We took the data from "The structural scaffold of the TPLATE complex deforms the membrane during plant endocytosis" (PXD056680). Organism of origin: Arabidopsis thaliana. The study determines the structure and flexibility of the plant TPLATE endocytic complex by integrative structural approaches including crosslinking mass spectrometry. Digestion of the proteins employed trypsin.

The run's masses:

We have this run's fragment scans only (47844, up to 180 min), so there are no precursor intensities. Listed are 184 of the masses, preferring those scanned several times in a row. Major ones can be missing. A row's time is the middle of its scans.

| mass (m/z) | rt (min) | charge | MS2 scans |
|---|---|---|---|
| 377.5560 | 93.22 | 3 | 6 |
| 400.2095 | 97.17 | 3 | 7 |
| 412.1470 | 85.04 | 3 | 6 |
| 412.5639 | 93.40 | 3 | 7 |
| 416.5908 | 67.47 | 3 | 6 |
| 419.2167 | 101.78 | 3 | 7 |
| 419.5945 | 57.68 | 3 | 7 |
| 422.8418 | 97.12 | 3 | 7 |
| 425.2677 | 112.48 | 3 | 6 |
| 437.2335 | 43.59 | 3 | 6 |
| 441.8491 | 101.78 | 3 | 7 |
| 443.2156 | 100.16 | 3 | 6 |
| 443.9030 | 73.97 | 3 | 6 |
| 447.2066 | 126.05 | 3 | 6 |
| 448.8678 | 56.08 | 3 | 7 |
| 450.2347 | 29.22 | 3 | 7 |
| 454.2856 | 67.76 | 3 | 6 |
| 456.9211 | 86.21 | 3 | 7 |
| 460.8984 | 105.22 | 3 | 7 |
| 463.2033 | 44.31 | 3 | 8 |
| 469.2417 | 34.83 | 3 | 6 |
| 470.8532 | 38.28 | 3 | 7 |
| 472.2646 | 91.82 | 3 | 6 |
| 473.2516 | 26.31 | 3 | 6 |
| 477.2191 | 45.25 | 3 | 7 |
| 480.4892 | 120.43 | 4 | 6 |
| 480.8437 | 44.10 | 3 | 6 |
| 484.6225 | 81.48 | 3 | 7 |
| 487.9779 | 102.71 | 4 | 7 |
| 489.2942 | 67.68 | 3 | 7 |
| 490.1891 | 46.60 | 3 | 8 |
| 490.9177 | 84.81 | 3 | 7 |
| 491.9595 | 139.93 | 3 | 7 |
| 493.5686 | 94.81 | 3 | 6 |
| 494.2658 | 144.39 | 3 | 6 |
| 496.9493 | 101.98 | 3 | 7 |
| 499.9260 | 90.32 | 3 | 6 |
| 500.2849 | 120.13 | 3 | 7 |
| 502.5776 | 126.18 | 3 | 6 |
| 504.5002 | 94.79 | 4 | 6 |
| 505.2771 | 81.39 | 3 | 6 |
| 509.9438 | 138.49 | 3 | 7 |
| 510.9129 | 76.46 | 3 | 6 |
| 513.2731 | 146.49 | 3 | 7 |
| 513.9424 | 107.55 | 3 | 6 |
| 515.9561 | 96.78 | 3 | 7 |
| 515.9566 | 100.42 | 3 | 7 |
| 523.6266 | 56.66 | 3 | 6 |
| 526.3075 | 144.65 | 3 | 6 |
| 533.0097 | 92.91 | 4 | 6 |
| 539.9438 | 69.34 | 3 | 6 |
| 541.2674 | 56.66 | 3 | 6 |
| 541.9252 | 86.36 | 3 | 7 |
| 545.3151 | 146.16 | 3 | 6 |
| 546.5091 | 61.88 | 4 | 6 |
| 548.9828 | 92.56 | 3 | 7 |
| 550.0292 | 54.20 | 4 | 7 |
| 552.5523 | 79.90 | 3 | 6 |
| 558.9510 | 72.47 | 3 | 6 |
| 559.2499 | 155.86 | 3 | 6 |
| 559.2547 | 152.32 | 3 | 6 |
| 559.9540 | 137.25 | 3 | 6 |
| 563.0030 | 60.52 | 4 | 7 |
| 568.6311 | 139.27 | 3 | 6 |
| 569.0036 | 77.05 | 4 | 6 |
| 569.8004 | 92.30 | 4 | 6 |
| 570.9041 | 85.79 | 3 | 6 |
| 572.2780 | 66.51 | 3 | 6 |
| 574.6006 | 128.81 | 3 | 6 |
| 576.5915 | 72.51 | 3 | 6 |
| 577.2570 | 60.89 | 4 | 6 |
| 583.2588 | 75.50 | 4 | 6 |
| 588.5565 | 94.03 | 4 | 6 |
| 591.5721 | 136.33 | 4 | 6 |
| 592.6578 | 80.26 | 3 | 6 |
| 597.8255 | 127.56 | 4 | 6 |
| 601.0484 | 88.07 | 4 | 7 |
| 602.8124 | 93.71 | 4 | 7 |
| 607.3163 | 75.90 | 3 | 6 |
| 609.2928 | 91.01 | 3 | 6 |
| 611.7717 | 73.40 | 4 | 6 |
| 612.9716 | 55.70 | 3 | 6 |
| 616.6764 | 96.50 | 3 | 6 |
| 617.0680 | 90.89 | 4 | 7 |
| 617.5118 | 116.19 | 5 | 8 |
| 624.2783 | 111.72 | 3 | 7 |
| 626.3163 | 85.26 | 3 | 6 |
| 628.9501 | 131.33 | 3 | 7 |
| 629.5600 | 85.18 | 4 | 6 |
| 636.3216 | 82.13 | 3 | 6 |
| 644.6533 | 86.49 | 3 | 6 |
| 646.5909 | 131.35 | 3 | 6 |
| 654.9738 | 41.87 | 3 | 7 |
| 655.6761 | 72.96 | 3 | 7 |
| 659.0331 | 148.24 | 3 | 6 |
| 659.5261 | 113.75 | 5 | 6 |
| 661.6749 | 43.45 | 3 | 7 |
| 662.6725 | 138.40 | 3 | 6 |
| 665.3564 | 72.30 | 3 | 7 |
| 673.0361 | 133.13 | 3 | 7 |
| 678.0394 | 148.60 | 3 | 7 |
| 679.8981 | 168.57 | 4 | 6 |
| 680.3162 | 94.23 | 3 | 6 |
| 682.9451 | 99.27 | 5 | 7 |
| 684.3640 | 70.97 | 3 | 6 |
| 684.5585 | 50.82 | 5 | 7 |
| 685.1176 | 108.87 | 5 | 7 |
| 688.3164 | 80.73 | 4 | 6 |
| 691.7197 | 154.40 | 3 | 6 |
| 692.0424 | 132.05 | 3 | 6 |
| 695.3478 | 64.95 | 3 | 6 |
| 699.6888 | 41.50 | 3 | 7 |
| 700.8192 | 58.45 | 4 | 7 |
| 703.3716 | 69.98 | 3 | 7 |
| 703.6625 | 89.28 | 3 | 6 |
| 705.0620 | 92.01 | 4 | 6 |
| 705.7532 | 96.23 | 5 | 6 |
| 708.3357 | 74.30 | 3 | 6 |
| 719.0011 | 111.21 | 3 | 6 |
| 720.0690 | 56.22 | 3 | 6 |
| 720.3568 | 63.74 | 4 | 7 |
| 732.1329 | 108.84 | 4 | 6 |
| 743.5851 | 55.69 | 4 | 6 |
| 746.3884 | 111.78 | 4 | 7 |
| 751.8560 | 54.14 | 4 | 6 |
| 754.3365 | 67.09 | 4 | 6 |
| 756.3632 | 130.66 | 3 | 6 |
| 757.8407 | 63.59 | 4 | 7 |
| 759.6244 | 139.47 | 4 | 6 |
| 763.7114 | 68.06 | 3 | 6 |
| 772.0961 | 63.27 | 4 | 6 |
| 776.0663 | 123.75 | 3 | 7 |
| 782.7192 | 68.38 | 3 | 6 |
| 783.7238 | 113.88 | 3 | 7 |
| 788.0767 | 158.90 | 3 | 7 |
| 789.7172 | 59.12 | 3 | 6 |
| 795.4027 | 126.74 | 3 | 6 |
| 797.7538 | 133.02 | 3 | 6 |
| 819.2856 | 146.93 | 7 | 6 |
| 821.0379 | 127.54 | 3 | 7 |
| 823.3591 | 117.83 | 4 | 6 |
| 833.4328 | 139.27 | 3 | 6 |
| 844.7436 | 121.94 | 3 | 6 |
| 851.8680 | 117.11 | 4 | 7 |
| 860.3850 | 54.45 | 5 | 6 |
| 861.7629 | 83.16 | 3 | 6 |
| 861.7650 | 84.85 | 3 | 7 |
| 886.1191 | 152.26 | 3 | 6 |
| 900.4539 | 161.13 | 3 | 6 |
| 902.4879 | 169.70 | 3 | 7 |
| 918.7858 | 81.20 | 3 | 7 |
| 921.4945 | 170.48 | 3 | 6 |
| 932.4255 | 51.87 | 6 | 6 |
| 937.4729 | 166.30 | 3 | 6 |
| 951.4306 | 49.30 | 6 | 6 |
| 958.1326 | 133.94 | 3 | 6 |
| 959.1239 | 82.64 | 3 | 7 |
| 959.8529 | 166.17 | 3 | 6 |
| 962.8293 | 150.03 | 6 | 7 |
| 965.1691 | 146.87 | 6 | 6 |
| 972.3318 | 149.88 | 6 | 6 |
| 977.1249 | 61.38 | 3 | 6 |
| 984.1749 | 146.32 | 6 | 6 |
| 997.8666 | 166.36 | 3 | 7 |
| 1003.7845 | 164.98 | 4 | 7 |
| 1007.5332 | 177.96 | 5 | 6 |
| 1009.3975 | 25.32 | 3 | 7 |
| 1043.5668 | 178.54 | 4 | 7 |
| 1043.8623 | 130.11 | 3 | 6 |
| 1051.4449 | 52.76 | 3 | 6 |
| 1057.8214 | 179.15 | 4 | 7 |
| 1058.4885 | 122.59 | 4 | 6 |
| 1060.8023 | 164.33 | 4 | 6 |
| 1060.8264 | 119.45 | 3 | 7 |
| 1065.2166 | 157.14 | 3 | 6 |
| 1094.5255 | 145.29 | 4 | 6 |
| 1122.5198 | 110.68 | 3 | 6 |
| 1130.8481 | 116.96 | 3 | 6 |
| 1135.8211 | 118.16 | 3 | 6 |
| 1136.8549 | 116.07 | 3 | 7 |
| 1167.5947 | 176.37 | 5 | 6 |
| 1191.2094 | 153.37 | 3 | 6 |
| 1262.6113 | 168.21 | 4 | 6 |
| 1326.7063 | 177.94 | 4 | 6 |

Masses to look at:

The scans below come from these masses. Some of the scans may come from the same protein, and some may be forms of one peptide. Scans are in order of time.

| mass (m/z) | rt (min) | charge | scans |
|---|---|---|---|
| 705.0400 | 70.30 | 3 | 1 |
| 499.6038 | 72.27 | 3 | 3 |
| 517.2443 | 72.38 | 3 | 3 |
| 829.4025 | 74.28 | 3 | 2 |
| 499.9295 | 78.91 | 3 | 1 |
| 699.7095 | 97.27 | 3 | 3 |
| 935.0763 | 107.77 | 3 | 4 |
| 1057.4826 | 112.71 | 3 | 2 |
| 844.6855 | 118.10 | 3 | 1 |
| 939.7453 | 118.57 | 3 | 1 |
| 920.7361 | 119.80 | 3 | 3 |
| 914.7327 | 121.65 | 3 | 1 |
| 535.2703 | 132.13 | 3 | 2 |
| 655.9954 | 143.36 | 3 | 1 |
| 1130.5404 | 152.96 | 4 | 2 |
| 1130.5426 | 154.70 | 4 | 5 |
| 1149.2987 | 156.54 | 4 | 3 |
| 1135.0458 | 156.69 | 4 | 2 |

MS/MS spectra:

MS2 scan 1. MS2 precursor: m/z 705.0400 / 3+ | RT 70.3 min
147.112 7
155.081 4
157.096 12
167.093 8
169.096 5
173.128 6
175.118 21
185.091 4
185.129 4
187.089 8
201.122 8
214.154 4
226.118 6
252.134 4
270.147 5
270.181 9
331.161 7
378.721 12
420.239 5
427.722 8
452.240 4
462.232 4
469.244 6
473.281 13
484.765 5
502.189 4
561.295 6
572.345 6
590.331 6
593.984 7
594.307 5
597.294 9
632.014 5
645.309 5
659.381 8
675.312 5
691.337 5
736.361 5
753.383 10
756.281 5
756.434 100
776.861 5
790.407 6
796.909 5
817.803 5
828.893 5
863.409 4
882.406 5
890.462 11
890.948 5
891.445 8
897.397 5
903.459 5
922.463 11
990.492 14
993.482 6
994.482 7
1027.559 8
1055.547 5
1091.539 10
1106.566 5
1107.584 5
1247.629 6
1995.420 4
Peak annotations:
175.12 y1
473.28 y5
572.35 y6
659.38 y7
756.43 y8
378.72 y8²⁺
903.46 y9
452.24 y9²⁺
990.49 y10
1091.54 y11
1247.63 y13
922.46 y19²⁺
157.10 b2
270.18 b3
420.24 y9-CH4SO²⁺
890.46 y19-CH4SO²⁺
1106.57 b12-NH3
169.10 internal PA
173.13 internal VT-CO
185.09 internal PS
201.12 internal VT
597.29 internal PATQAQ
Suggested sequence: GVLPATQAQGVTSM[+15.9949]PSVAAGVR
Chance of being right: 99%
Other candidates: none

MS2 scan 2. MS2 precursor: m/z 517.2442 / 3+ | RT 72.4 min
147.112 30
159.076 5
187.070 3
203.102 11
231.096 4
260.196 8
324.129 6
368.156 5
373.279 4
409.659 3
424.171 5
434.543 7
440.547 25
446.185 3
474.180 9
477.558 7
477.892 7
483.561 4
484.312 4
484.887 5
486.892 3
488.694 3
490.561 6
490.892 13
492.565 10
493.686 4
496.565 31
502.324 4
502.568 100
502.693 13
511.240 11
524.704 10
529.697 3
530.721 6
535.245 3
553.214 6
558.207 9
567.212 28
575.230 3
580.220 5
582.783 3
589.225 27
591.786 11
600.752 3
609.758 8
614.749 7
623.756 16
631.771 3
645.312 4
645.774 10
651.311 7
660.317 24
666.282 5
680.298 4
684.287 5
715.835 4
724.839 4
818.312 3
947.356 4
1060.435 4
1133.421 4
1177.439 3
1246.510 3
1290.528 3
Peak annotations:
147.11 y1
260.20 y2
373.28 y3
502.32 y4
684.29 y5
535.25 y9²⁺
591.79 y10²⁺
660.32 y11²⁺
440.55 y11³⁺
724.84 y12²⁺
483.56 y12³⁺
231.10 b2
368.16 b3
524.70 b9²⁺
1177.44 b10
589.23 b10²⁺
1290.53 b11
645.77 b11²⁺
484.31 y4-H2O
666.28 y5-H2O
582.78 y10-H2O²⁺
651.31 y11-H2O²⁺
715.84 y12-H2O²⁺
580.22 b10-H2O²⁺
203.10 a2
511.24 precursor-H2O³⁺
Suggested sequence: TEHIQSGLEELIK plus an iron(III) ion in place of three protons (+52.911 Da), site not determined
Chance of being right: 90%
Other candidates: none

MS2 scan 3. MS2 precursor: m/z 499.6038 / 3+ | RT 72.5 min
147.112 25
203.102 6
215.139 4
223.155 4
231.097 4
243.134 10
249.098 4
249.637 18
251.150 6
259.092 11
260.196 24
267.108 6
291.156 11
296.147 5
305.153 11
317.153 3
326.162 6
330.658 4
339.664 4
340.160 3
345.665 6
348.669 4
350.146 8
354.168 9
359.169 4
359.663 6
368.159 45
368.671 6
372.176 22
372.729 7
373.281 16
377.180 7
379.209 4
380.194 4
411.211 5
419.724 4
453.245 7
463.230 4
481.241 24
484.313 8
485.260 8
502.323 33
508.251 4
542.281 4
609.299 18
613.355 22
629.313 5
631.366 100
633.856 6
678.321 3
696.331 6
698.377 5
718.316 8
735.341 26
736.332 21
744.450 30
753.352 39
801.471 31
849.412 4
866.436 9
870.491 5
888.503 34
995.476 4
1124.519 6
Relative to scan 2, this peptide measures about 52.92 Da lighter. Shared peaks include scan 2's b2, b3, y1, y2, y3 and y4. Moved by the same mass, divided by the ion's charge: scan 2's b10 to 1124.52, y5 to 631.37, y11²⁺ to 633.86, y12²⁺ to 698.38.
Peak annotations:
147.11 y1
260.20 y2
373.28 y3
502.32 y4
631.37 y5
744.45 y6
372.73 y6²⁺
801.47 y7
888.50 y8
633.86 y11²⁺
698.38 y12²⁺
231.10 b2
368.16 b3
481.24 b4
609.30 b5
305.15 b5²⁺
696.33 b6
348.67 b6²⁺
753.35 b7
377.18 b7²⁺
866.44 b8
995.48 b9
1124.52 b10
484.31 y4-H2O
613.36 y5-H2O
870.49 y8-H2O
350.15 b3-H2O
463.23 b4-H2O
296.15 b5-H2O²⁺
678.32 b6-H2O
339.66 b6-H2O²⁺
735.34 b7-H2O
736.33 b7-NH3
849.41 b8-NH3
203.10 a2
340.16 a3
453.25 a4
215.14 internal LE-CO
223.16 internal HI-CO
243.13 internal LE
249.10 internal EH-H2O
251.15 internal HI
259.09 internal EE
267.11 internal EH
354.17 internal LEE-H2O
372.18 internal LEE
379.21 internal HIQ
380.19 internal EHI
485.26 internal LEEL
508.25 internal EHIQ
Suggested sequence: TEHIQSGLEELIK
Chance of being right: 99%
Other candidates: none

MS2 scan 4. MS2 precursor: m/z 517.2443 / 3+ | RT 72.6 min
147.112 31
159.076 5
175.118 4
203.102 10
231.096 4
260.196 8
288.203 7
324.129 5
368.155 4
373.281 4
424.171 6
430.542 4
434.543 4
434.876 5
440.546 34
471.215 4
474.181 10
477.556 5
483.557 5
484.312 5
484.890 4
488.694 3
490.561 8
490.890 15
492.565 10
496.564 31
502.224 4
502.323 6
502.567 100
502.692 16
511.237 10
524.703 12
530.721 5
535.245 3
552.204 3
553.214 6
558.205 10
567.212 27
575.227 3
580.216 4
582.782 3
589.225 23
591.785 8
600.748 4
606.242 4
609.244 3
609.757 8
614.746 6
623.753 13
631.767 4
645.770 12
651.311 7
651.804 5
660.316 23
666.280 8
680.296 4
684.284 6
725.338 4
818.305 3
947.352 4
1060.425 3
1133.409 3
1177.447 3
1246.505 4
Same precursor as scan 2 and at about the same time. Shared peaks include that scan's y3, y4, y5, y9²⁺, y10²⁺, y11²⁺, y11³⁺ and y12³⁺.
Peak annotations:
147.11 y1
260.20 y2
373.28 y3
502.32 y4
684.28 y5
471.22 y8²⁺
535.25 y9²⁺
591.79 y10²⁺
660.32 y11²⁺
440.55 y11³⁺
483.56 y12³⁺
231.10 b2
368.16 b3
524.70 b9²⁺
1177.45 b10
589.23 b10²⁺
645.77 b11²⁺
484.31 y4-H2O
666.28 y5-H2O
582.78 y10-H2O²⁺
651.31 y11-H2O²⁺
651.80 y11-NH3²⁺
580.22 b10-H2O²⁺
203.10 a2
511.24 precursor-H2O³⁺
Suggested sequence: TEHIQSGLEELIK and an iron(III) ion in place of three protons (+52.911 Da), position not fixed by the fragments
Chance of being right: 90%
Other candidates: none

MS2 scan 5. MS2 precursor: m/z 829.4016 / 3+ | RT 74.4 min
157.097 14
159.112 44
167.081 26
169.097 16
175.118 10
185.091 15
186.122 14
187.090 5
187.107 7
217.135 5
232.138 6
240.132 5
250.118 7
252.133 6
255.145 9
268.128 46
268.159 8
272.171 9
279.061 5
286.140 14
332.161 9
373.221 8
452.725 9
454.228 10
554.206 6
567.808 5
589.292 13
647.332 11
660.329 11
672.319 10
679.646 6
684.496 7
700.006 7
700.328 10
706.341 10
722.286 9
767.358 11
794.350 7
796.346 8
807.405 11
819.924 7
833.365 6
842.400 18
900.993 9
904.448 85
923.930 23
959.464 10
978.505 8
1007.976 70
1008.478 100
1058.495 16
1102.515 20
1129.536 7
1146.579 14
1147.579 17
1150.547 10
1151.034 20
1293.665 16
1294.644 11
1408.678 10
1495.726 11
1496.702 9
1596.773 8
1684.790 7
Peak annotations:
175.12 y1
272.17 y2
373.22 y3
589.29 y5
660.33 y6
807.41 y7
904.45 y8
452.73 y8²⁺
1146.58 y11
1293.67 y12
647.33 y12²⁺
1408.68 y13
1495.73 y14
1596.77 y15
842.40 y16²⁺
923.93 y17²⁺
959.46 y18²⁺
1007.98 y19²⁺
1058.50 y20²⁺
1150.55 y22²⁺
767.36 y22³⁺
187.11 b2
255.15 y2-NH3
169.10 b2-H2O
454.23 b5-H2O
159.11 a2
157.10 internal PS-CO
167.08 internal PS-H2O
185.09 internal PS
186.12 internal GK
268.13 internal PST-H2O
286.14 internal PST
332.16 internal PAY
1008.48 y19²⁺+i
1147.58 y11+i
Suggested sequence: SVPSTPAYSTSDFGGKPFASETPR
Chance of being right: 99%
Other candidates: none

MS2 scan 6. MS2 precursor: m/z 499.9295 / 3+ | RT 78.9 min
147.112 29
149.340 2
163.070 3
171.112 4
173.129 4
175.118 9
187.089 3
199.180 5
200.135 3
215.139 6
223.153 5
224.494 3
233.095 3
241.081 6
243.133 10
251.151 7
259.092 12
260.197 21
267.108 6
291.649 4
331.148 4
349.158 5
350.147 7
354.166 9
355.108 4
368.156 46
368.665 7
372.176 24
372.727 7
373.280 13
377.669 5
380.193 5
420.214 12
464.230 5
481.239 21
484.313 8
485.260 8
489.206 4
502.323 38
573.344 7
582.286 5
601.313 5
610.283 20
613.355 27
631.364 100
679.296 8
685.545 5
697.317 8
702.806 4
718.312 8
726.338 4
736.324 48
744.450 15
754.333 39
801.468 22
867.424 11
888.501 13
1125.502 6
Against scan 3, the neutral mass is about 0.98 Da heavier. Shared peaks include that scan's y2, y3, y4, y5, y6, y6²⁺, y7 and y8. Moved by the same mass, divided by the ion's charge: that scan's b5 to 610.28, b6 to 697.32, b6²⁺ to 349.16, b7 to 754.33, b7²⁺ to 377.67.
Peak annotations:
147.11 y1
260.20 y2
373.28 y3
502.32 y4
631.36 y5
744.45 y6
372.73 y6²⁺
801.47 y7
888.50 y8
368.16 b3
481.24 b4
610.28 b5
697.32 b6
349.16 b6²⁺
754.33 b7
377.67 b7²⁺
867.42 b8
1125.50 b10
484.31 y4-H2O
613.36 y5-H2O
350.15 b3-H2O
679.30 b6-H2O
736.32 b7-H2O
368.67 b7-H2O²⁺
582.29 a5
726.34 a7
171.11 internal GL
215.14 internal IQ[+0.9840]-CO
223.15 internal HI-CO
241.08 internal EE-H2O
243.13 internal IQ[+0.9840]
251.15 internal HI
259.09 internal EE
267.11 internal EH
354.17 internal LEE-H2O
372.18 internal LEE
380.19 internal EHI
485.26 internal LEEL
Suggested sequence: TEHIQ[+0.9840]SGLEELIK
Chance of being right: 99%
Other candidates: none

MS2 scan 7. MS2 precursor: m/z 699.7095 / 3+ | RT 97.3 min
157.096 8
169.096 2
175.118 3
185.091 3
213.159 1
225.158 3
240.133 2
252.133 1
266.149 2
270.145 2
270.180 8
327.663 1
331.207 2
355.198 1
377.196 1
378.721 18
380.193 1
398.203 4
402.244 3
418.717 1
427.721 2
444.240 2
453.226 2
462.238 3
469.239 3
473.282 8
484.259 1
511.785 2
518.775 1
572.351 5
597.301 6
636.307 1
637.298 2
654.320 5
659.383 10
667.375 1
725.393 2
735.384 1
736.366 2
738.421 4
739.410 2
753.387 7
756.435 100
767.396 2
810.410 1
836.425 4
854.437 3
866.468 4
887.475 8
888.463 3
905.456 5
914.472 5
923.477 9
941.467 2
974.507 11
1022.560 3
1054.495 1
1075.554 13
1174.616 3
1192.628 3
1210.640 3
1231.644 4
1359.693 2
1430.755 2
Relative to scan 1, the neutral mass is about 15.99 Da lighter. Shared peaks include scan 1's b2, b3, y1, y5, y6, y7, y8 and y8²⁺. Moved by the same mass, divided by the ion's charge: scan 1's y9 to 887.48, y9²⁺ to 444.24, y10 to 974.51, y11 to 1075.55, y13 to 1231.64.
Peak annotations:
175.12 y1
331.21 y3
402.24 y4
473.28 y5
572.35 y6
659.38 y7
756.44 y8
378.72 y8²⁺
887.48 y9
444.24 y9²⁺
974.51 y10
1075.55 y11
1174.62 y12
1231.64 y13
1359.69 y14
914.47 y19²⁺
157.10 b2
270.18 b3
667.38 b7
738.42 b8
866.47 b9
1022.56 b11
1210.64 b13
739.41 y8-NH3
905.46 y19-H2O²⁺
1192.63 b13-H2O
169.10 internal PA
185.09 internal PS
213.16 internal VL
252.13 internal PAT-H2O
270.15 internal PAT
355.20 internal PSVA
398.20 internal PATQ
469.24 internal PATQA
597.30 internal PATQAQ
Suggested sequence: GVLPATQAQGVTSMPSVAAGVR
Chance of being right: 99%
Other candidates: none

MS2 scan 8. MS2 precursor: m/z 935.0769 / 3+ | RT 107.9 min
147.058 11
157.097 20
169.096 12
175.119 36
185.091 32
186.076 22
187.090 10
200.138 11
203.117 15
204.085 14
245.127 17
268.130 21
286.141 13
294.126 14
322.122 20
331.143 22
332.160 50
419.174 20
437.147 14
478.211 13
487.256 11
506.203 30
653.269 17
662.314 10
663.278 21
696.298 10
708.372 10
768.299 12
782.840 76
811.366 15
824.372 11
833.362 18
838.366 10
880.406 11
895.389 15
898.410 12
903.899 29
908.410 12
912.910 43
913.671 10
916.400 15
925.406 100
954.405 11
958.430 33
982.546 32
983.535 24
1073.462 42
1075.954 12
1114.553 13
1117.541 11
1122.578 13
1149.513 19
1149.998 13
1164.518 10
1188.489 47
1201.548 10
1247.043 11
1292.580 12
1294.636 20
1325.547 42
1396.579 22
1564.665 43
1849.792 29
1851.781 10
Peak annotations: no assignments
Suggested sequence: none found

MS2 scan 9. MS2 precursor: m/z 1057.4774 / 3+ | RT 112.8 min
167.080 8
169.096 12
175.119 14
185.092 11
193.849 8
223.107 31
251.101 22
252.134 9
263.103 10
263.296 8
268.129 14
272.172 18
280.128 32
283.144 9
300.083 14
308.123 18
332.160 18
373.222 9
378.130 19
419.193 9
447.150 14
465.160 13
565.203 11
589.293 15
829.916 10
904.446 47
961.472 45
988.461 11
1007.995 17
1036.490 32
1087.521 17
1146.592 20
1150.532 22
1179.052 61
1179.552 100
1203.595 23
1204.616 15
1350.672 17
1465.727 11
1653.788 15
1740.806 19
Relative to scan 5, the neutral mass is about 684.23 Da heavier. The peaks in common include scan 5's y1, y2, y3, y5 and y8.
Peak annotations:
175.12 y1
272.17 y2
373.22 y3
589.29 y5
904.45 y8
1146.59 y10
1203.60 y11
1350.67 y12
1465.73 y13
1653.79 y15
1740.81 y16
1036.49 y19²⁺
1179.05 y22²⁺
251.10 b2
223.11 a2
167.08 internal PS-H2O
169.10 internal PA
185.09 internal PS
263.10 internal FD
332.16 internal PAY
378.13 internal FDD
419.19 internal PAYS
465.16 internal FDDS
1179.55 y22²⁺+i
Suggested sequence: SYFDDSVPSTPAYSTSDFGGK[+57.0215]PFASETPR
Chance of being right: 60%
Other candidates: SYFDDSVPSTPAYSTSDFGGKPFASE[+57.0215]TPR (5%)
Same sequence; the site is what is uncertain.

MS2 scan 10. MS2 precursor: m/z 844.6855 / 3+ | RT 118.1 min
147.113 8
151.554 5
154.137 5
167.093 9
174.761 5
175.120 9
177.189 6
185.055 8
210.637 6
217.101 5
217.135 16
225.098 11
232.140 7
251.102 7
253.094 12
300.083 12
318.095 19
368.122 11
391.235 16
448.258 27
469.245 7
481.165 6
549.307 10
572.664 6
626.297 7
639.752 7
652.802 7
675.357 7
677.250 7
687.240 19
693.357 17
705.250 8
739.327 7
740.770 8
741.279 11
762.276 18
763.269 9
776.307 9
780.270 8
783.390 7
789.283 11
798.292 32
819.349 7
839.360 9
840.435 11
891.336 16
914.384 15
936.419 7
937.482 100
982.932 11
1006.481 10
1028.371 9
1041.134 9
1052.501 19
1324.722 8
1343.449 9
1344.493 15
Peak annotations:
147.11 y1
391.24 y3
448.26 y4
549.31 y5
693.36 y7
840.44 y8
937.48 y9
469.25 y9²⁺
1052.50 y10
652.80 y12²⁺
982.93 y18²⁺
318.10 b3
481.17 b4
705.25 b6
762.28 b7
740.77 b13²⁺
798.29 b14²⁺
675.36 y7-H2O
185.06 b2-H2O
300.08 b3-H2O
687.24 b6-H2O
891.34 b8-H2O
789.28 b14-H2O²⁺
225.10 internal SH
251.10 internal YS
253.09 internal DH
368.12 internal DDH
741.28 b13²⁺+i
Suggested sequence: DSDYSHGFGFDDHDPFGSTGPFK
Chance of being right: 99%
Other candidates: none

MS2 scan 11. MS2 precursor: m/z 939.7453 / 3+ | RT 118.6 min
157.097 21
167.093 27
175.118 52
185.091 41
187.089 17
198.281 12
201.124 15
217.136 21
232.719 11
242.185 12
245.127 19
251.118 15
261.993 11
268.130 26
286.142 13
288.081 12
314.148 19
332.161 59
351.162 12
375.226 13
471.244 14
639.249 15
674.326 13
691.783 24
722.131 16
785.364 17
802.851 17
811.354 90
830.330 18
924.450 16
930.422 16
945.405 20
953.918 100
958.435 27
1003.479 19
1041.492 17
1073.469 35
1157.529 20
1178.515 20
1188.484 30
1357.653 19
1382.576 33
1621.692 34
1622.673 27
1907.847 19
Peak annotations:
175.12 y1
811.35 y7
958.44 y8
1073.47 y9
1188.48 y10
1382.58 y11
691.78 y11²⁺
1621.69 y14
953.92 y17²⁺
185.09 b2
332.16 b3
245.13 y2-NH3
802.85 y14-NH3²⁺
945.41 y17-NH3²⁺
314.15 b3-H2O
1178.52 b11-H2O
157.10 a2
Suggested sequence: SPFMFDSVPSTPAAH[+57.0215]DDFSNNSFSR
Chance of being right: 40%
Other candidates: none

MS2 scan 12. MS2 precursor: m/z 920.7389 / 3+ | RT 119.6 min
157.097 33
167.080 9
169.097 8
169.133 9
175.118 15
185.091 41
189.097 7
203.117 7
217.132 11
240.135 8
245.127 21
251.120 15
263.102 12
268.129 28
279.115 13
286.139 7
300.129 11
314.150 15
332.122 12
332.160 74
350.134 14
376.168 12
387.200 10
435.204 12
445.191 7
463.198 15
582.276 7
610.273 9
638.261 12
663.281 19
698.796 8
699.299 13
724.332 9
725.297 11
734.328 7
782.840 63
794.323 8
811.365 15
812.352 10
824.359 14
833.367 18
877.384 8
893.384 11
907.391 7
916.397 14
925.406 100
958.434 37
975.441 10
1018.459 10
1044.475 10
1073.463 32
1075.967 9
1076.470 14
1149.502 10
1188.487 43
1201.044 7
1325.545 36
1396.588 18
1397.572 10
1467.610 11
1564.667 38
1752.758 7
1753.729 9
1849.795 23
Peak annotations:
175.12 y1
724.33 y6
811.37 y7
958.43 y8
1073.46 y9
1188.49 y10
1325.55 y11
663.28 y11²⁺
1396.59 y12
698.80 y12²⁺
1467.61 y13
734.33 y13²⁺
1564.67 y14
782.84 y14²⁺
833.37 y15²⁺
1752.76 y16
1849.80 y17
925.41 y17²⁺
1018.46 y19²⁺
1149.50 y21²⁺
185.09 b2
332.16 b3
463.20 b4
610.27 b5
725.30 b6
1075.97 b20²⁺
245.13 y2-NH3
824.36 y15-H2O²⁺
916.40 y17-H2O²⁺
167.08 b2-H2O
314.15 b3-H2O
445.19 b4-H2O
794.32 b7-H2O
893.38 b8-H2O
157.10 a2
435.20 a4
582.28 a5
169.10 internal PA
240.14 internal PAA
251.12 internal FM-CO
263.10 internal FD
268.13 internal PST-H2O
279.12 internal FM
286.14 internal PST
332.12 internal FDS-H2O
350.13 internal FDS
376.17 internal PFM
638.26 internal PFMFD
699.30 y12²⁺+i
1076.47 b20²⁺+i
Suggested sequence: SPFMFDSVPSTPAAHDDFSNNSFSR
Chance of being right: 99%
Other candidates: none

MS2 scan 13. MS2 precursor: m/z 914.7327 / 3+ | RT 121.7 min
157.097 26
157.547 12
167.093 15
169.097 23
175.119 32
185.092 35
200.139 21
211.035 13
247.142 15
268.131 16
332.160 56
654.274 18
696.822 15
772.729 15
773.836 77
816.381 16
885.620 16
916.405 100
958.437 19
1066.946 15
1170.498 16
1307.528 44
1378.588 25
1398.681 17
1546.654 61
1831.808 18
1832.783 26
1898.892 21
Peak annotations:
175.12 y1
958.44 y8
1170.50 y10
1307.53 y11
654.27 y11²⁺
1378.59 y12
1546.65 y14
773.84 y14²⁺
1831.81 y17
916.41 y17²⁺
185.09 b2
332.16 b3
1066.95 b20²⁺
157.10 a2
169.10 internal PA
Suggested sequence: SPFMFDSVPSTPAAHD[-18.0106]DFSNNSFSR
Chance of being right: 20%
Other candidates: SPFMFDSVPSTPAAHDD[-18.0106]FSNNSFSR (20%)
Same sequence; the site is what is uncertain.

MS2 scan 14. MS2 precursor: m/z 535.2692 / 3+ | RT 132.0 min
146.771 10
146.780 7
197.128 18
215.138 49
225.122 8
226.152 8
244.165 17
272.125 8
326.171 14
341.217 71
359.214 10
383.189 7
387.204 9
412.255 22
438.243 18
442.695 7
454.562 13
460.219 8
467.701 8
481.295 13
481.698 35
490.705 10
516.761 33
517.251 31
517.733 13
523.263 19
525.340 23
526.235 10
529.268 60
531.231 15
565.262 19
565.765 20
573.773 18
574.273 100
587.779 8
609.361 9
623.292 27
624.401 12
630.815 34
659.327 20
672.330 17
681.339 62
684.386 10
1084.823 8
Peak annotations: no assignments
Suggested sequence: unidentified

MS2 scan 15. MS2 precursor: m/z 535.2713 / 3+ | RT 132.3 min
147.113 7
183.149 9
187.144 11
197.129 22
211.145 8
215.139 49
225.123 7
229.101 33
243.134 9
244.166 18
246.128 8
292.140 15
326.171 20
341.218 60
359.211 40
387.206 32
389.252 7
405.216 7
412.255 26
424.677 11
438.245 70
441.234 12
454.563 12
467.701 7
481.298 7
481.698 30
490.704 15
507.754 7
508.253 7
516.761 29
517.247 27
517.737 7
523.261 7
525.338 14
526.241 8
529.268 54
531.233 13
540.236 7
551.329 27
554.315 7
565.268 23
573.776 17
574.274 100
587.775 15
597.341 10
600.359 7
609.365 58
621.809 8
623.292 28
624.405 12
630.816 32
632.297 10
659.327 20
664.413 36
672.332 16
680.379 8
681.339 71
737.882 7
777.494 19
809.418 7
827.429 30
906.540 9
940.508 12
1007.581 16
Peak annotations:
147.11 y1
244.17 y2
341.22 y3
412.26 y4
525.34 y5
624.41 y6
574.27 y10²⁺
630.82 y11²⁺
681.34 y12²⁺
454.56 y12³⁺
737.88 y13²⁺
243.13 b2
565.27 y10-H2O²⁺
621.81 y11-H2O²⁺
672.33 y12-H2O²⁺
225.12 b2-H2O
326.17 b3-H2O
215.14 a2
529.27 precursor-H2O³⁺
Suggested sequence: ELTLDIQNVIAPPK and an iron(III) ion in place of three protons (+52.911 Da), position not fixed by the fragments
Chance of being right: 90%
Other candidates: none

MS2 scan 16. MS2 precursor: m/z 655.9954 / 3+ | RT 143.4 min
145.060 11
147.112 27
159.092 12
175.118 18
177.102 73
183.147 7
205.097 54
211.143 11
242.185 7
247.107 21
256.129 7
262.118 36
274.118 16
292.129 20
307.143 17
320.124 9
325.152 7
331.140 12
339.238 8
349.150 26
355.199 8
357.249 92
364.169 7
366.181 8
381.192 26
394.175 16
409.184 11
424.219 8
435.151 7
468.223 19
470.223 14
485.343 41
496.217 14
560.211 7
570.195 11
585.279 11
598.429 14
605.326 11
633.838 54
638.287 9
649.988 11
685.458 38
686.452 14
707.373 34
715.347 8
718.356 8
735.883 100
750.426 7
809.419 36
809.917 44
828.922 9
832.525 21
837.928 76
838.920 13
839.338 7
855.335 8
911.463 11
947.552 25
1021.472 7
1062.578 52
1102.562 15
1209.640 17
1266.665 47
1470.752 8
Peak annotations:
147.11 y1
357.25 y3
485.34 y4
598.43 y5
685.46 y6
832.53 y7
947.55 y8
1062.58 y9
1209.64 y10
605.33 y10²⁺
1266.67 y11
633.84 y11²⁺
707.37 y12²⁺
1470.75 y13
735.88 y13²⁺
809.42 y14²⁺
837.93 y15²⁺
911.46 y16²⁺
145.06 b2
292.13 b3
349.15 b4
496.22 b5
242.19 y2-H2O
339.24 y3-H2O
828.92 y15-H2O²⁺
274.12 b3-H2O
331.14 b4-H2O
468.22 a5
649.99 precursor-H2O³⁺
177.10 internal GF-CO
183.15 internal PI-CO
205.10 internal GF
211.14 internal PI
262.12 internal GFG
320.12 internal GFD
409.18 internal GFGF
435.15 internal GFDD
809.92 y14²⁺+i
Suggested sequence: SGFGFGFGFDDFSIKPIK
Chance of being right: 99%
Other candidates: none

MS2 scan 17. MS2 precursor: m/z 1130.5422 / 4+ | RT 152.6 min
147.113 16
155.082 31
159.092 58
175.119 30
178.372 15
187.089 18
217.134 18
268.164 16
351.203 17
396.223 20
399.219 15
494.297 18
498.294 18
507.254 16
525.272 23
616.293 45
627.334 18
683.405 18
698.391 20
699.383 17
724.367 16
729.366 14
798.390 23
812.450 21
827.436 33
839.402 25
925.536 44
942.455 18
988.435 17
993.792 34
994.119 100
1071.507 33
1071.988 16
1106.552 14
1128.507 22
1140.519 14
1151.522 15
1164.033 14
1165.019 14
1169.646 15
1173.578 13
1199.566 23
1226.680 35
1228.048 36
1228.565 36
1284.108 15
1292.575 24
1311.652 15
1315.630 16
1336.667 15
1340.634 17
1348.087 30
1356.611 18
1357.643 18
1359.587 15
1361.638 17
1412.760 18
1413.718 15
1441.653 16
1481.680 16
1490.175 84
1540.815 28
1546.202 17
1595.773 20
Peak annotations:
147.11 y1
494.30 y4
698.39 y6
827.44 y7
942.46 y8
1071.51 y9
1595.77 y13
798.39 y13²⁺
1128.51 y18²⁺
1164.03 y19²⁺
1228.05 y21²⁺
1292.58 y22²⁺
1356.61 y23²⁺
1441.65 y25²⁺
1490.18 y26²⁺
993.79 y26³⁺
683.41 b7
812.45 b8
925.54 b9
1169.65 b11
1226.68 b12
1412.76 b13
1540.82 b14
1340.63 b25²⁺
1348.09 y23-NH3²⁺
1481.68 y26-NH3²⁺
155.08 internal PG
268.16 internal PGI
396.22 internal QPGI
498.29 internal PTSLV
616.29 internal PFGWQ
627.33 internal PTSLVE
159.09 W immonium
994.12 y26³⁺+i
Suggested sequence: GKPTSLVELPFGWQPGIQEGAADWDEDWD[-18.0106]KLEDEGFTFVK
Chance of being right: 75%
Other candidates: none

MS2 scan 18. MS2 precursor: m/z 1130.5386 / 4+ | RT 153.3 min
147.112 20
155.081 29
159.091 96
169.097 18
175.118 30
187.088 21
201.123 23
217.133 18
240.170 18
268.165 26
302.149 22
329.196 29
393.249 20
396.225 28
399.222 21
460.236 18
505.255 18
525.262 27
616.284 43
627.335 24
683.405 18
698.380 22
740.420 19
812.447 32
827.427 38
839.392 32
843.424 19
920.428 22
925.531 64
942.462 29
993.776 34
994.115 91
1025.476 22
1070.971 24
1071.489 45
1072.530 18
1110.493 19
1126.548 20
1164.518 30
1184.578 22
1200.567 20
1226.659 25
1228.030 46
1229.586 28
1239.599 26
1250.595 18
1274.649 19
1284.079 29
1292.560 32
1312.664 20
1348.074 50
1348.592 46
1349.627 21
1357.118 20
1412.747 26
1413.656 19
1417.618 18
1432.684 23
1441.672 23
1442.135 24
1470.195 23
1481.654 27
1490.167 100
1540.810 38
Peak annotations:
147.11 y1
393.25 y3
698.38 y6
827.43 y7
942.46 y8
1071.49 y9
1184.58 y10
1312.66 y11
920.43 y15²⁺
1070.97 y17²⁺
1228.03 y21²⁺
1292.56 y22²⁺
1490.17 y26²⁺
993.78 y26³⁺
683.41 b7
812.45 b8
925.53 b9
1226.66 b12
1412.75 b13
1540.81 b14
1348.07 y23-NH3²⁺
1481.65 y26-NH3²⁺
169.10 b2-NH3
155.08 internal PG
201.12 internal SL
268.17 internal PGI
302.15 internal PFG
396.23 internal QPGI
399.22 internal PTSL
525.26 internal PGIQE
616.28 internal PFGWQ
627.34 internal PTSLVE
159.09 W immonium
994.12 y26³⁺+i
Suggested sequence: GKPTSLVELPFGWQPGIQEGAADWDED[-18.0106]WDKLEDEGFTFVK
Chance of being right: 15%
Other candidates: GKPTSLVELPFGWQPGIQEGAADWDEDWD[-18.0106]KLEDEGFTFVK (15%); GKPTSLVELPFGWQPGIQEGAADWDE[-18.0106]DWDKLEDEGFTFVK (5%)
Same sequence; the site is what is uncertain.

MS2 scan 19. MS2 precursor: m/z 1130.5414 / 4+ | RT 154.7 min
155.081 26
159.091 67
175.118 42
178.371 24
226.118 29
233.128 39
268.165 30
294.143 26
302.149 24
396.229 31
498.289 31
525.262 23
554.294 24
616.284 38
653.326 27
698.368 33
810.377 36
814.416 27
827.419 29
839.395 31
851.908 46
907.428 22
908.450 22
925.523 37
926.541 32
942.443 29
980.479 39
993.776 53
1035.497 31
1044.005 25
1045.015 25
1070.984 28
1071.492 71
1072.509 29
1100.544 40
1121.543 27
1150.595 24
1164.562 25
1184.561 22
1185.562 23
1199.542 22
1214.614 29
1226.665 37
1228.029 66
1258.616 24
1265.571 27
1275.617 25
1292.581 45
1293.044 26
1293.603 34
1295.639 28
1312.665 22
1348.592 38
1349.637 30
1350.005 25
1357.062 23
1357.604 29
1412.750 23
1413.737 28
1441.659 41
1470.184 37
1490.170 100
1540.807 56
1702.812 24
Peak annotations:
827.42 y7
942.44 y8
1071.49 y9
1184.56 y10
1312.67 y11
1070.98 y17²⁺
1199.54 y20²⁺
1228.03 y21²⁺
1292.58 y22²⁺
1441.66 y25²⁺
1490.17 y26²⁺
993.78 y26³⁺
925.52 b9
1226.67 b12
1412.75 b13
1540.81 b14
1293.60 b35³⁺
1295.64 y11-NH3
698.37 b13-NH3²⁺
268.17 internal PGI
302.15 internal PFG
498.29 internal PTSLV
525.26 internal PGIQE
616.28 internal PFGWQ
159.09 W immonium
1185.56 y10+i
Suggested sequence: GKPTSLVELPFGWQPGIQEGAADWD[-18.0106]EDWDKLEDEGFTFVK
Chance of being right: 10%
Other candidates: GKPTSLVELPFGWQPGIQEGAADWDED[-18.0106]WDKLEDEGFTFVK (10%); GKPTSLVELPFGWQPGIQEGAADWDEDWD[-18.0106]KLEDEGFTFVK (10%); GKPTSLVELPFGWQPGIQEGAADWDE[-18.0106]DWDKLEDEGFTFVK (5%)
Same sequence; the site is what is uncertain.

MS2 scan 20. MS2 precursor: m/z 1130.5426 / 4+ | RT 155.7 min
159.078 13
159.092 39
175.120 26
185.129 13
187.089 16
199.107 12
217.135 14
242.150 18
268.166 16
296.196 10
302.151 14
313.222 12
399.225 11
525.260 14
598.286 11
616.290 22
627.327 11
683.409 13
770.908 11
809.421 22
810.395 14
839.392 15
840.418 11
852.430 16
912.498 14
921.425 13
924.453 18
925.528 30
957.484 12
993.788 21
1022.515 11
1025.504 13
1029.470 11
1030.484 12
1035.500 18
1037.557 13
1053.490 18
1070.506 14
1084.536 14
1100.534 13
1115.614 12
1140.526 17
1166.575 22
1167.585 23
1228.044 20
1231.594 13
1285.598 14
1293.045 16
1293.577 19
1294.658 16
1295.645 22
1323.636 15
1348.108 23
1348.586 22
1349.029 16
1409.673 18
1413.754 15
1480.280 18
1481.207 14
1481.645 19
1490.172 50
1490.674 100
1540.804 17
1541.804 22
Peak annotations:
809.42 y7
924.45 y8
1053.49 y9
1166.58 y10
1294.66 y11
1409.67 y12
1228.04 y21²⁺
1490.17 y26²⁺
993.79 y26³⁺
683.41 b7
925.53 b9
1540.80 b14
770.91 b14²⁺
1293.58 b35³⁺
1481.65 y26-NH3²⁺
268.17 internal PGI
302.15 internal PFG
399.23 internal PTSL
616.29 internal PFGWQ
159.09 W immonium
1167.59 y10+i
1490.67 y26²⁺+i
1541.80 b14+i
Suggested sequence: GKPTSLVELPFGWQPGIQEGAADWDEDWDKLEDE[-18.0106]GFTFVK
Chance of being right: 15%
Other candidates: GKPTSLVELPFGWQPGIQEGAADWDEDWDKLEDEGFT[-18.0106]FVK (15%); GKPTSLVELPFGWQPGIQEGAADWDEDWDKLED[-18.0106]EGFTFVK (5%)
Same sequence; the site is what is uncertain.

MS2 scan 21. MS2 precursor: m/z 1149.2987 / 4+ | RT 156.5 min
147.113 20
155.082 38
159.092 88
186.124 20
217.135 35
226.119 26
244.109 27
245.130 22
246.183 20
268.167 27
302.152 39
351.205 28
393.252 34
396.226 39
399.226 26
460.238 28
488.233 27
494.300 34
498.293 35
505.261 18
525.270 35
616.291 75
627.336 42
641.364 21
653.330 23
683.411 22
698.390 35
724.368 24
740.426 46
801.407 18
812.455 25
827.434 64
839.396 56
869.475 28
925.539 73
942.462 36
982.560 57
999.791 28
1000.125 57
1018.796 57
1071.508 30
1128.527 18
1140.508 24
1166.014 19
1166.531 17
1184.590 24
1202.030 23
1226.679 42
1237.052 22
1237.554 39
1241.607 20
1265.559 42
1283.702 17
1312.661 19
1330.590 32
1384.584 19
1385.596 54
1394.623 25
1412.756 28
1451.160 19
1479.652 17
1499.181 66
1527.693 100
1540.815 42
Peak annotations:
147.11 y1
246.18 y2
393.25 y3
494.30 y4
641.36 y5
698.39 y6
827.43 y7
942.46 y8
1128.53 y9
1241.61 y10
1166.01 y18²⁺
1237.05 y20²⁺
1265.56 y21²⁺
1527.69 y26²⁺
1018.80 y26³⁺
186.12 b2
683.41 b7
812.46 b8
925.54 b9
1226.68 b12
1412.76 b13
1540.82 b14
1385.60 y23-NH3²⁺
155.08 internal PG
217.14 internal PF-CO
226.12 internal QP
244.11 internal GW
245.13 internal PF
268.17 internal PGI
302.15 internal PFG
396.23 internal QPGI
399.23 internal PTSL
488.23 internal PFGW
498.29 internal PTSLV
525.27 internal PGIQE
616.29 internal PFGWQ
627.34 internal PTSLVE
159.09 W immonium
1237.55 y20²⁺+i
Suggested sequence: GKPTSLVELPFGWQPGIQEGAADWDEDWDKLE[+57.0215]DEGFTFVK
Chance of being right: 20%
Other candidates: GKPTSLVELPFGWQPGIQEGAADWDE[+57.0215]DWDKLEDEGFTFVK (20%); GKPTSLVELPFGWQPGIQEGAAD[+57.0215]WDEDWDKLEDEGFTFVK (5%); GKPTSLVELPFGWQPGIQEGAADWD[+57.0215]EDWDKLEDEGFTFVK (5%)
Same sequence; the site is what is uncertain.

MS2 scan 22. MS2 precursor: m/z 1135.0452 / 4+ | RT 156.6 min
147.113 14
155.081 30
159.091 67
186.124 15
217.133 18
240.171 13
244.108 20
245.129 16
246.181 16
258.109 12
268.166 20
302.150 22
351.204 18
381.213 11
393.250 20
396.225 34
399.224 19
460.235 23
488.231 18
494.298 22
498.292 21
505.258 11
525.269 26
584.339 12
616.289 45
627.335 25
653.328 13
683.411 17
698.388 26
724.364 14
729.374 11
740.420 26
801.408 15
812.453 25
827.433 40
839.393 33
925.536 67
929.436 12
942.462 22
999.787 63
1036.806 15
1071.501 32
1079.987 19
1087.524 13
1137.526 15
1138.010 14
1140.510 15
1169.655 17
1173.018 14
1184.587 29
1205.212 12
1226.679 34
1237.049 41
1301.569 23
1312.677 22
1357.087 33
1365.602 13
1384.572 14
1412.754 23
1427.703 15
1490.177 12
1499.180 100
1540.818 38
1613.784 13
Peak annotations:
147.11 y1
246.18 y2
393.25 y3
494.30 y4
698.39 y6
827.43 y7
942.46 y8
1071.50 y9
1184.59 y10
1312.68 y11
1427.70 y12
1613.78 y13
929.44 y15²⁺
1079.99 y17²⁺
1173.02 y19²⁺
1237.05 y21²⁺
1301.57 y22²⁺
1365.60 y23²⁺
1499.18 y26²⁺
999.79 y26³⁺
186.12 b2
584.34 b6
683.41 b7
812.45 b8
925.54 b9
1169.66 b11
1226.68 b12
1412.75 b13
1540.82 b14
1357.09 y23-NH3²⁺
1490.18 y26-H2O²⁺
155.08 internal PG
217.13 internal PF-CO
244.11 internal GW
245.13 internal PF
258.11 internal QE
268.17 internal PGI
302.15 internal PFG
396.23 internal QPGI
399.22 internal PTSL
488.23 internal PFGW
498.29 internal PTSLV
525.27 internal PGIQE
616.29 internal PFGWQ
627.34 internal PTSLVE
159.09 W immonium
Suggested sequence: GKPTSLVELPFGWQPGIQEGAADWDEDWDKLEDEGFTFVK
Chance of being right: 99%
Other candidates: none

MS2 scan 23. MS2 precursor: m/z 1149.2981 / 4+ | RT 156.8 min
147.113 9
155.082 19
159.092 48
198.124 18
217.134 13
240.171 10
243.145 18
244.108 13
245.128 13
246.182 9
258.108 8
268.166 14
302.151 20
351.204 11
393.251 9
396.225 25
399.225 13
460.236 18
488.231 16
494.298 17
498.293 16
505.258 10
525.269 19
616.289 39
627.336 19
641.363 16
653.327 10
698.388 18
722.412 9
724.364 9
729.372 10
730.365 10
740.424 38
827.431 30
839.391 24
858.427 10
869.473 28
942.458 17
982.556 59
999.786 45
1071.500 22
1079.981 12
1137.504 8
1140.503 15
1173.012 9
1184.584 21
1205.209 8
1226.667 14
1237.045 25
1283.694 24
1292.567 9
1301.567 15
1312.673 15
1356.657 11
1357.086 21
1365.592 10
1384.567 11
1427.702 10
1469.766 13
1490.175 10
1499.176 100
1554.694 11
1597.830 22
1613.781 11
Peak annotations:
147.11 y1
246.18 y2
393.25 y3
494.30 y4
698.39 y6
827.43 y7
942.46 y8
1071.50 y9
1184.58 y10
1312.67 y11
1427.70 y12
1613.78 y13
1079.98 y17²⁺
1137.50 y18²⁺
1173.01 y19²⁺
1237.05 y21²⁺
1301.57 y22²⁺
1365.59 y23²⁺
1499.18 y26²⁺
999.79 y26³⁺
243.15 b2
641.36 b6
740.42 b7
869.47 b8
982.56 b9
1226.67 b11
1283.69 b12
1469.77 b13
1597.83 b14
1292.57 y22-H2O²⁺
1357.09 y23-NH3²⁺
1490.18 y26-H2O²⁺
1554.69 y27-NH3²⁺
722.41 b7-H2O
155.08 internal PG
217.13 internal PF-CO
244.11 internal GW
245.13 internal PF
258.11 internal QE
268.17 internal PGI
302.15 internal PFG
396.23 internal QPGI
399.23 internal PTSL
488.23 internal PFGW
498.29 internal PTSLV
525.27 internal PGIQE
616.29 internal PFGWQ
627.34 internal PTSLVE
159.09 W immonium
Suggested sequence: [+57.0215]-GKPTSLVELPFGWQPGIQEGAADWDEDWDKLEDEGFTFVK
Chance of being right: 35%
Other candidates: GK[+57.0215]PTSLVELPFGWQPGIQEGAADWDEDWDKLEDEGFTFVK (25%)
Same sequence; the site is what is uncertain.

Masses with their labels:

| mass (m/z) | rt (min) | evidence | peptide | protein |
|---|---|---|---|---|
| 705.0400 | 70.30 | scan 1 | GVLPATQAQGVTSM[+15.9949]PSVAAGVR | Calcium-binding EF hand family protein (A0A178WKM1) |
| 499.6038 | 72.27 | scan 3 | TEHIQSGLEELIK | Calcium-binding EF hand family protein (A0A178WKM1) |
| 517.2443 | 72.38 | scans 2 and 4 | TEHIQSGLEELIK + an iron(III) ion in place of three protons (+52.911 Da) (site open) | Calcium-binding EF hand family protein (A0A178WKM1) |
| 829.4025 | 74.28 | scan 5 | SVPSTPAYSTSDFGGKPFASETPR | Calcium-binding EF hand family protein (A0A178WKM1) |
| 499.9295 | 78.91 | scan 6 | TEHIQ[+0.9840]SGLEELIK | Calcium-binding EF hand family protein (A0A178WKM1) |
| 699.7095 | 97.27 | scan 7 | GVLPATQAQGVTSMPSVAAGVR | Calcium-binding EF hand family protein (A0A178WKM1) |
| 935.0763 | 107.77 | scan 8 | unlabelled | - |
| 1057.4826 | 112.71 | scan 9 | SYFDDSVPSTPAYSTSDFGGK[+57.0215]PFASETPR (uncertain) | Calcium-binding EF hand family protein (A0A178WKM1), if the peptide is right |
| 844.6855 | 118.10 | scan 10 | DSDYSHGFGFDDHDPFGSTGPFK | Calcium-binding EF hand family protein (A0A178WKM1) |
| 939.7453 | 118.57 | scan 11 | SPFMFDSVPSTPAAH[+57.0215]DDFSNNSFSR (only a guess) | Calcium-binding EF hand family protein (A0A178WKM1), if the peptide is right |
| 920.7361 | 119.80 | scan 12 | SPFMFDSVPSTPAAHDDFSNNSFSR | Calcium-binding EF hand family protein (A0A178WKM1) |
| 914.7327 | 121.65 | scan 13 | SPFMFDSVPSTPAAHD[-18.0106]DFSNNSFSR (only a guess) | Calcium-binding EF hand family protein (A0A178WKM1), if the peptide is right |
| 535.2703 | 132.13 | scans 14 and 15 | ELTLDIQNVIAPPK plus an iron(III) ion in place of three protons (+52.911 Da), site not determined | Calcium-binding EF hand family protein (A0A178WKM1) |
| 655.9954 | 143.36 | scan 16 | SGFGFGFGFDDFSIKPIK | Calcium-binding EF hand family protein (A0A178WKM1) |
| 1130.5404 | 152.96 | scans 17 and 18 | GKPTSLVELPFGWQPGIQEGAADWDEDWD[-18.0106]KLEDEGFTFVK (uncertain) | Calcium-binding EF hand family protein (A0A178WKM1), if the peptide is right |
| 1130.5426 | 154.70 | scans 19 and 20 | GKPTSLVELPFGWQPGIQEGAADWDEDWDKLEDE[-18.0106]GFTFVK (only a guess) | Calcium-binding EF hand family protein (A0A178WKM1), if the peptide is right |
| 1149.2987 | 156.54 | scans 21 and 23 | [+57.0215]-GKPTSLVELPFGWQPGIQEGAADWDEDWDKLEDEGFTFVK (only a guess) | Calcium-binding EF hand family protein (A0A178WKM1), if the peptide is right |
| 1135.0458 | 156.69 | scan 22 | GKPTSLVELPFGWQPGIQEGAADWDEDWDKLEDEGFTFVK | Calcium-binding EF hand family protein (A0A178WKM1) |

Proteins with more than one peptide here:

- Scans 1, 2, 3, 4, 5, 6, 7, 10, 12, 15, 16 and 22: 8 peptides of Calcium-binding EF hand family protein (At1g21630, A0A178WKM1). These scans cover residues 117-138, 716-728, 741-794, 921-938, 1046-1069, 1078-1102 and 1178-1200 of its 1218 residues. Scans 9, 11, 13, 17, 18, 19, 20, 21 and 23 may belong here too.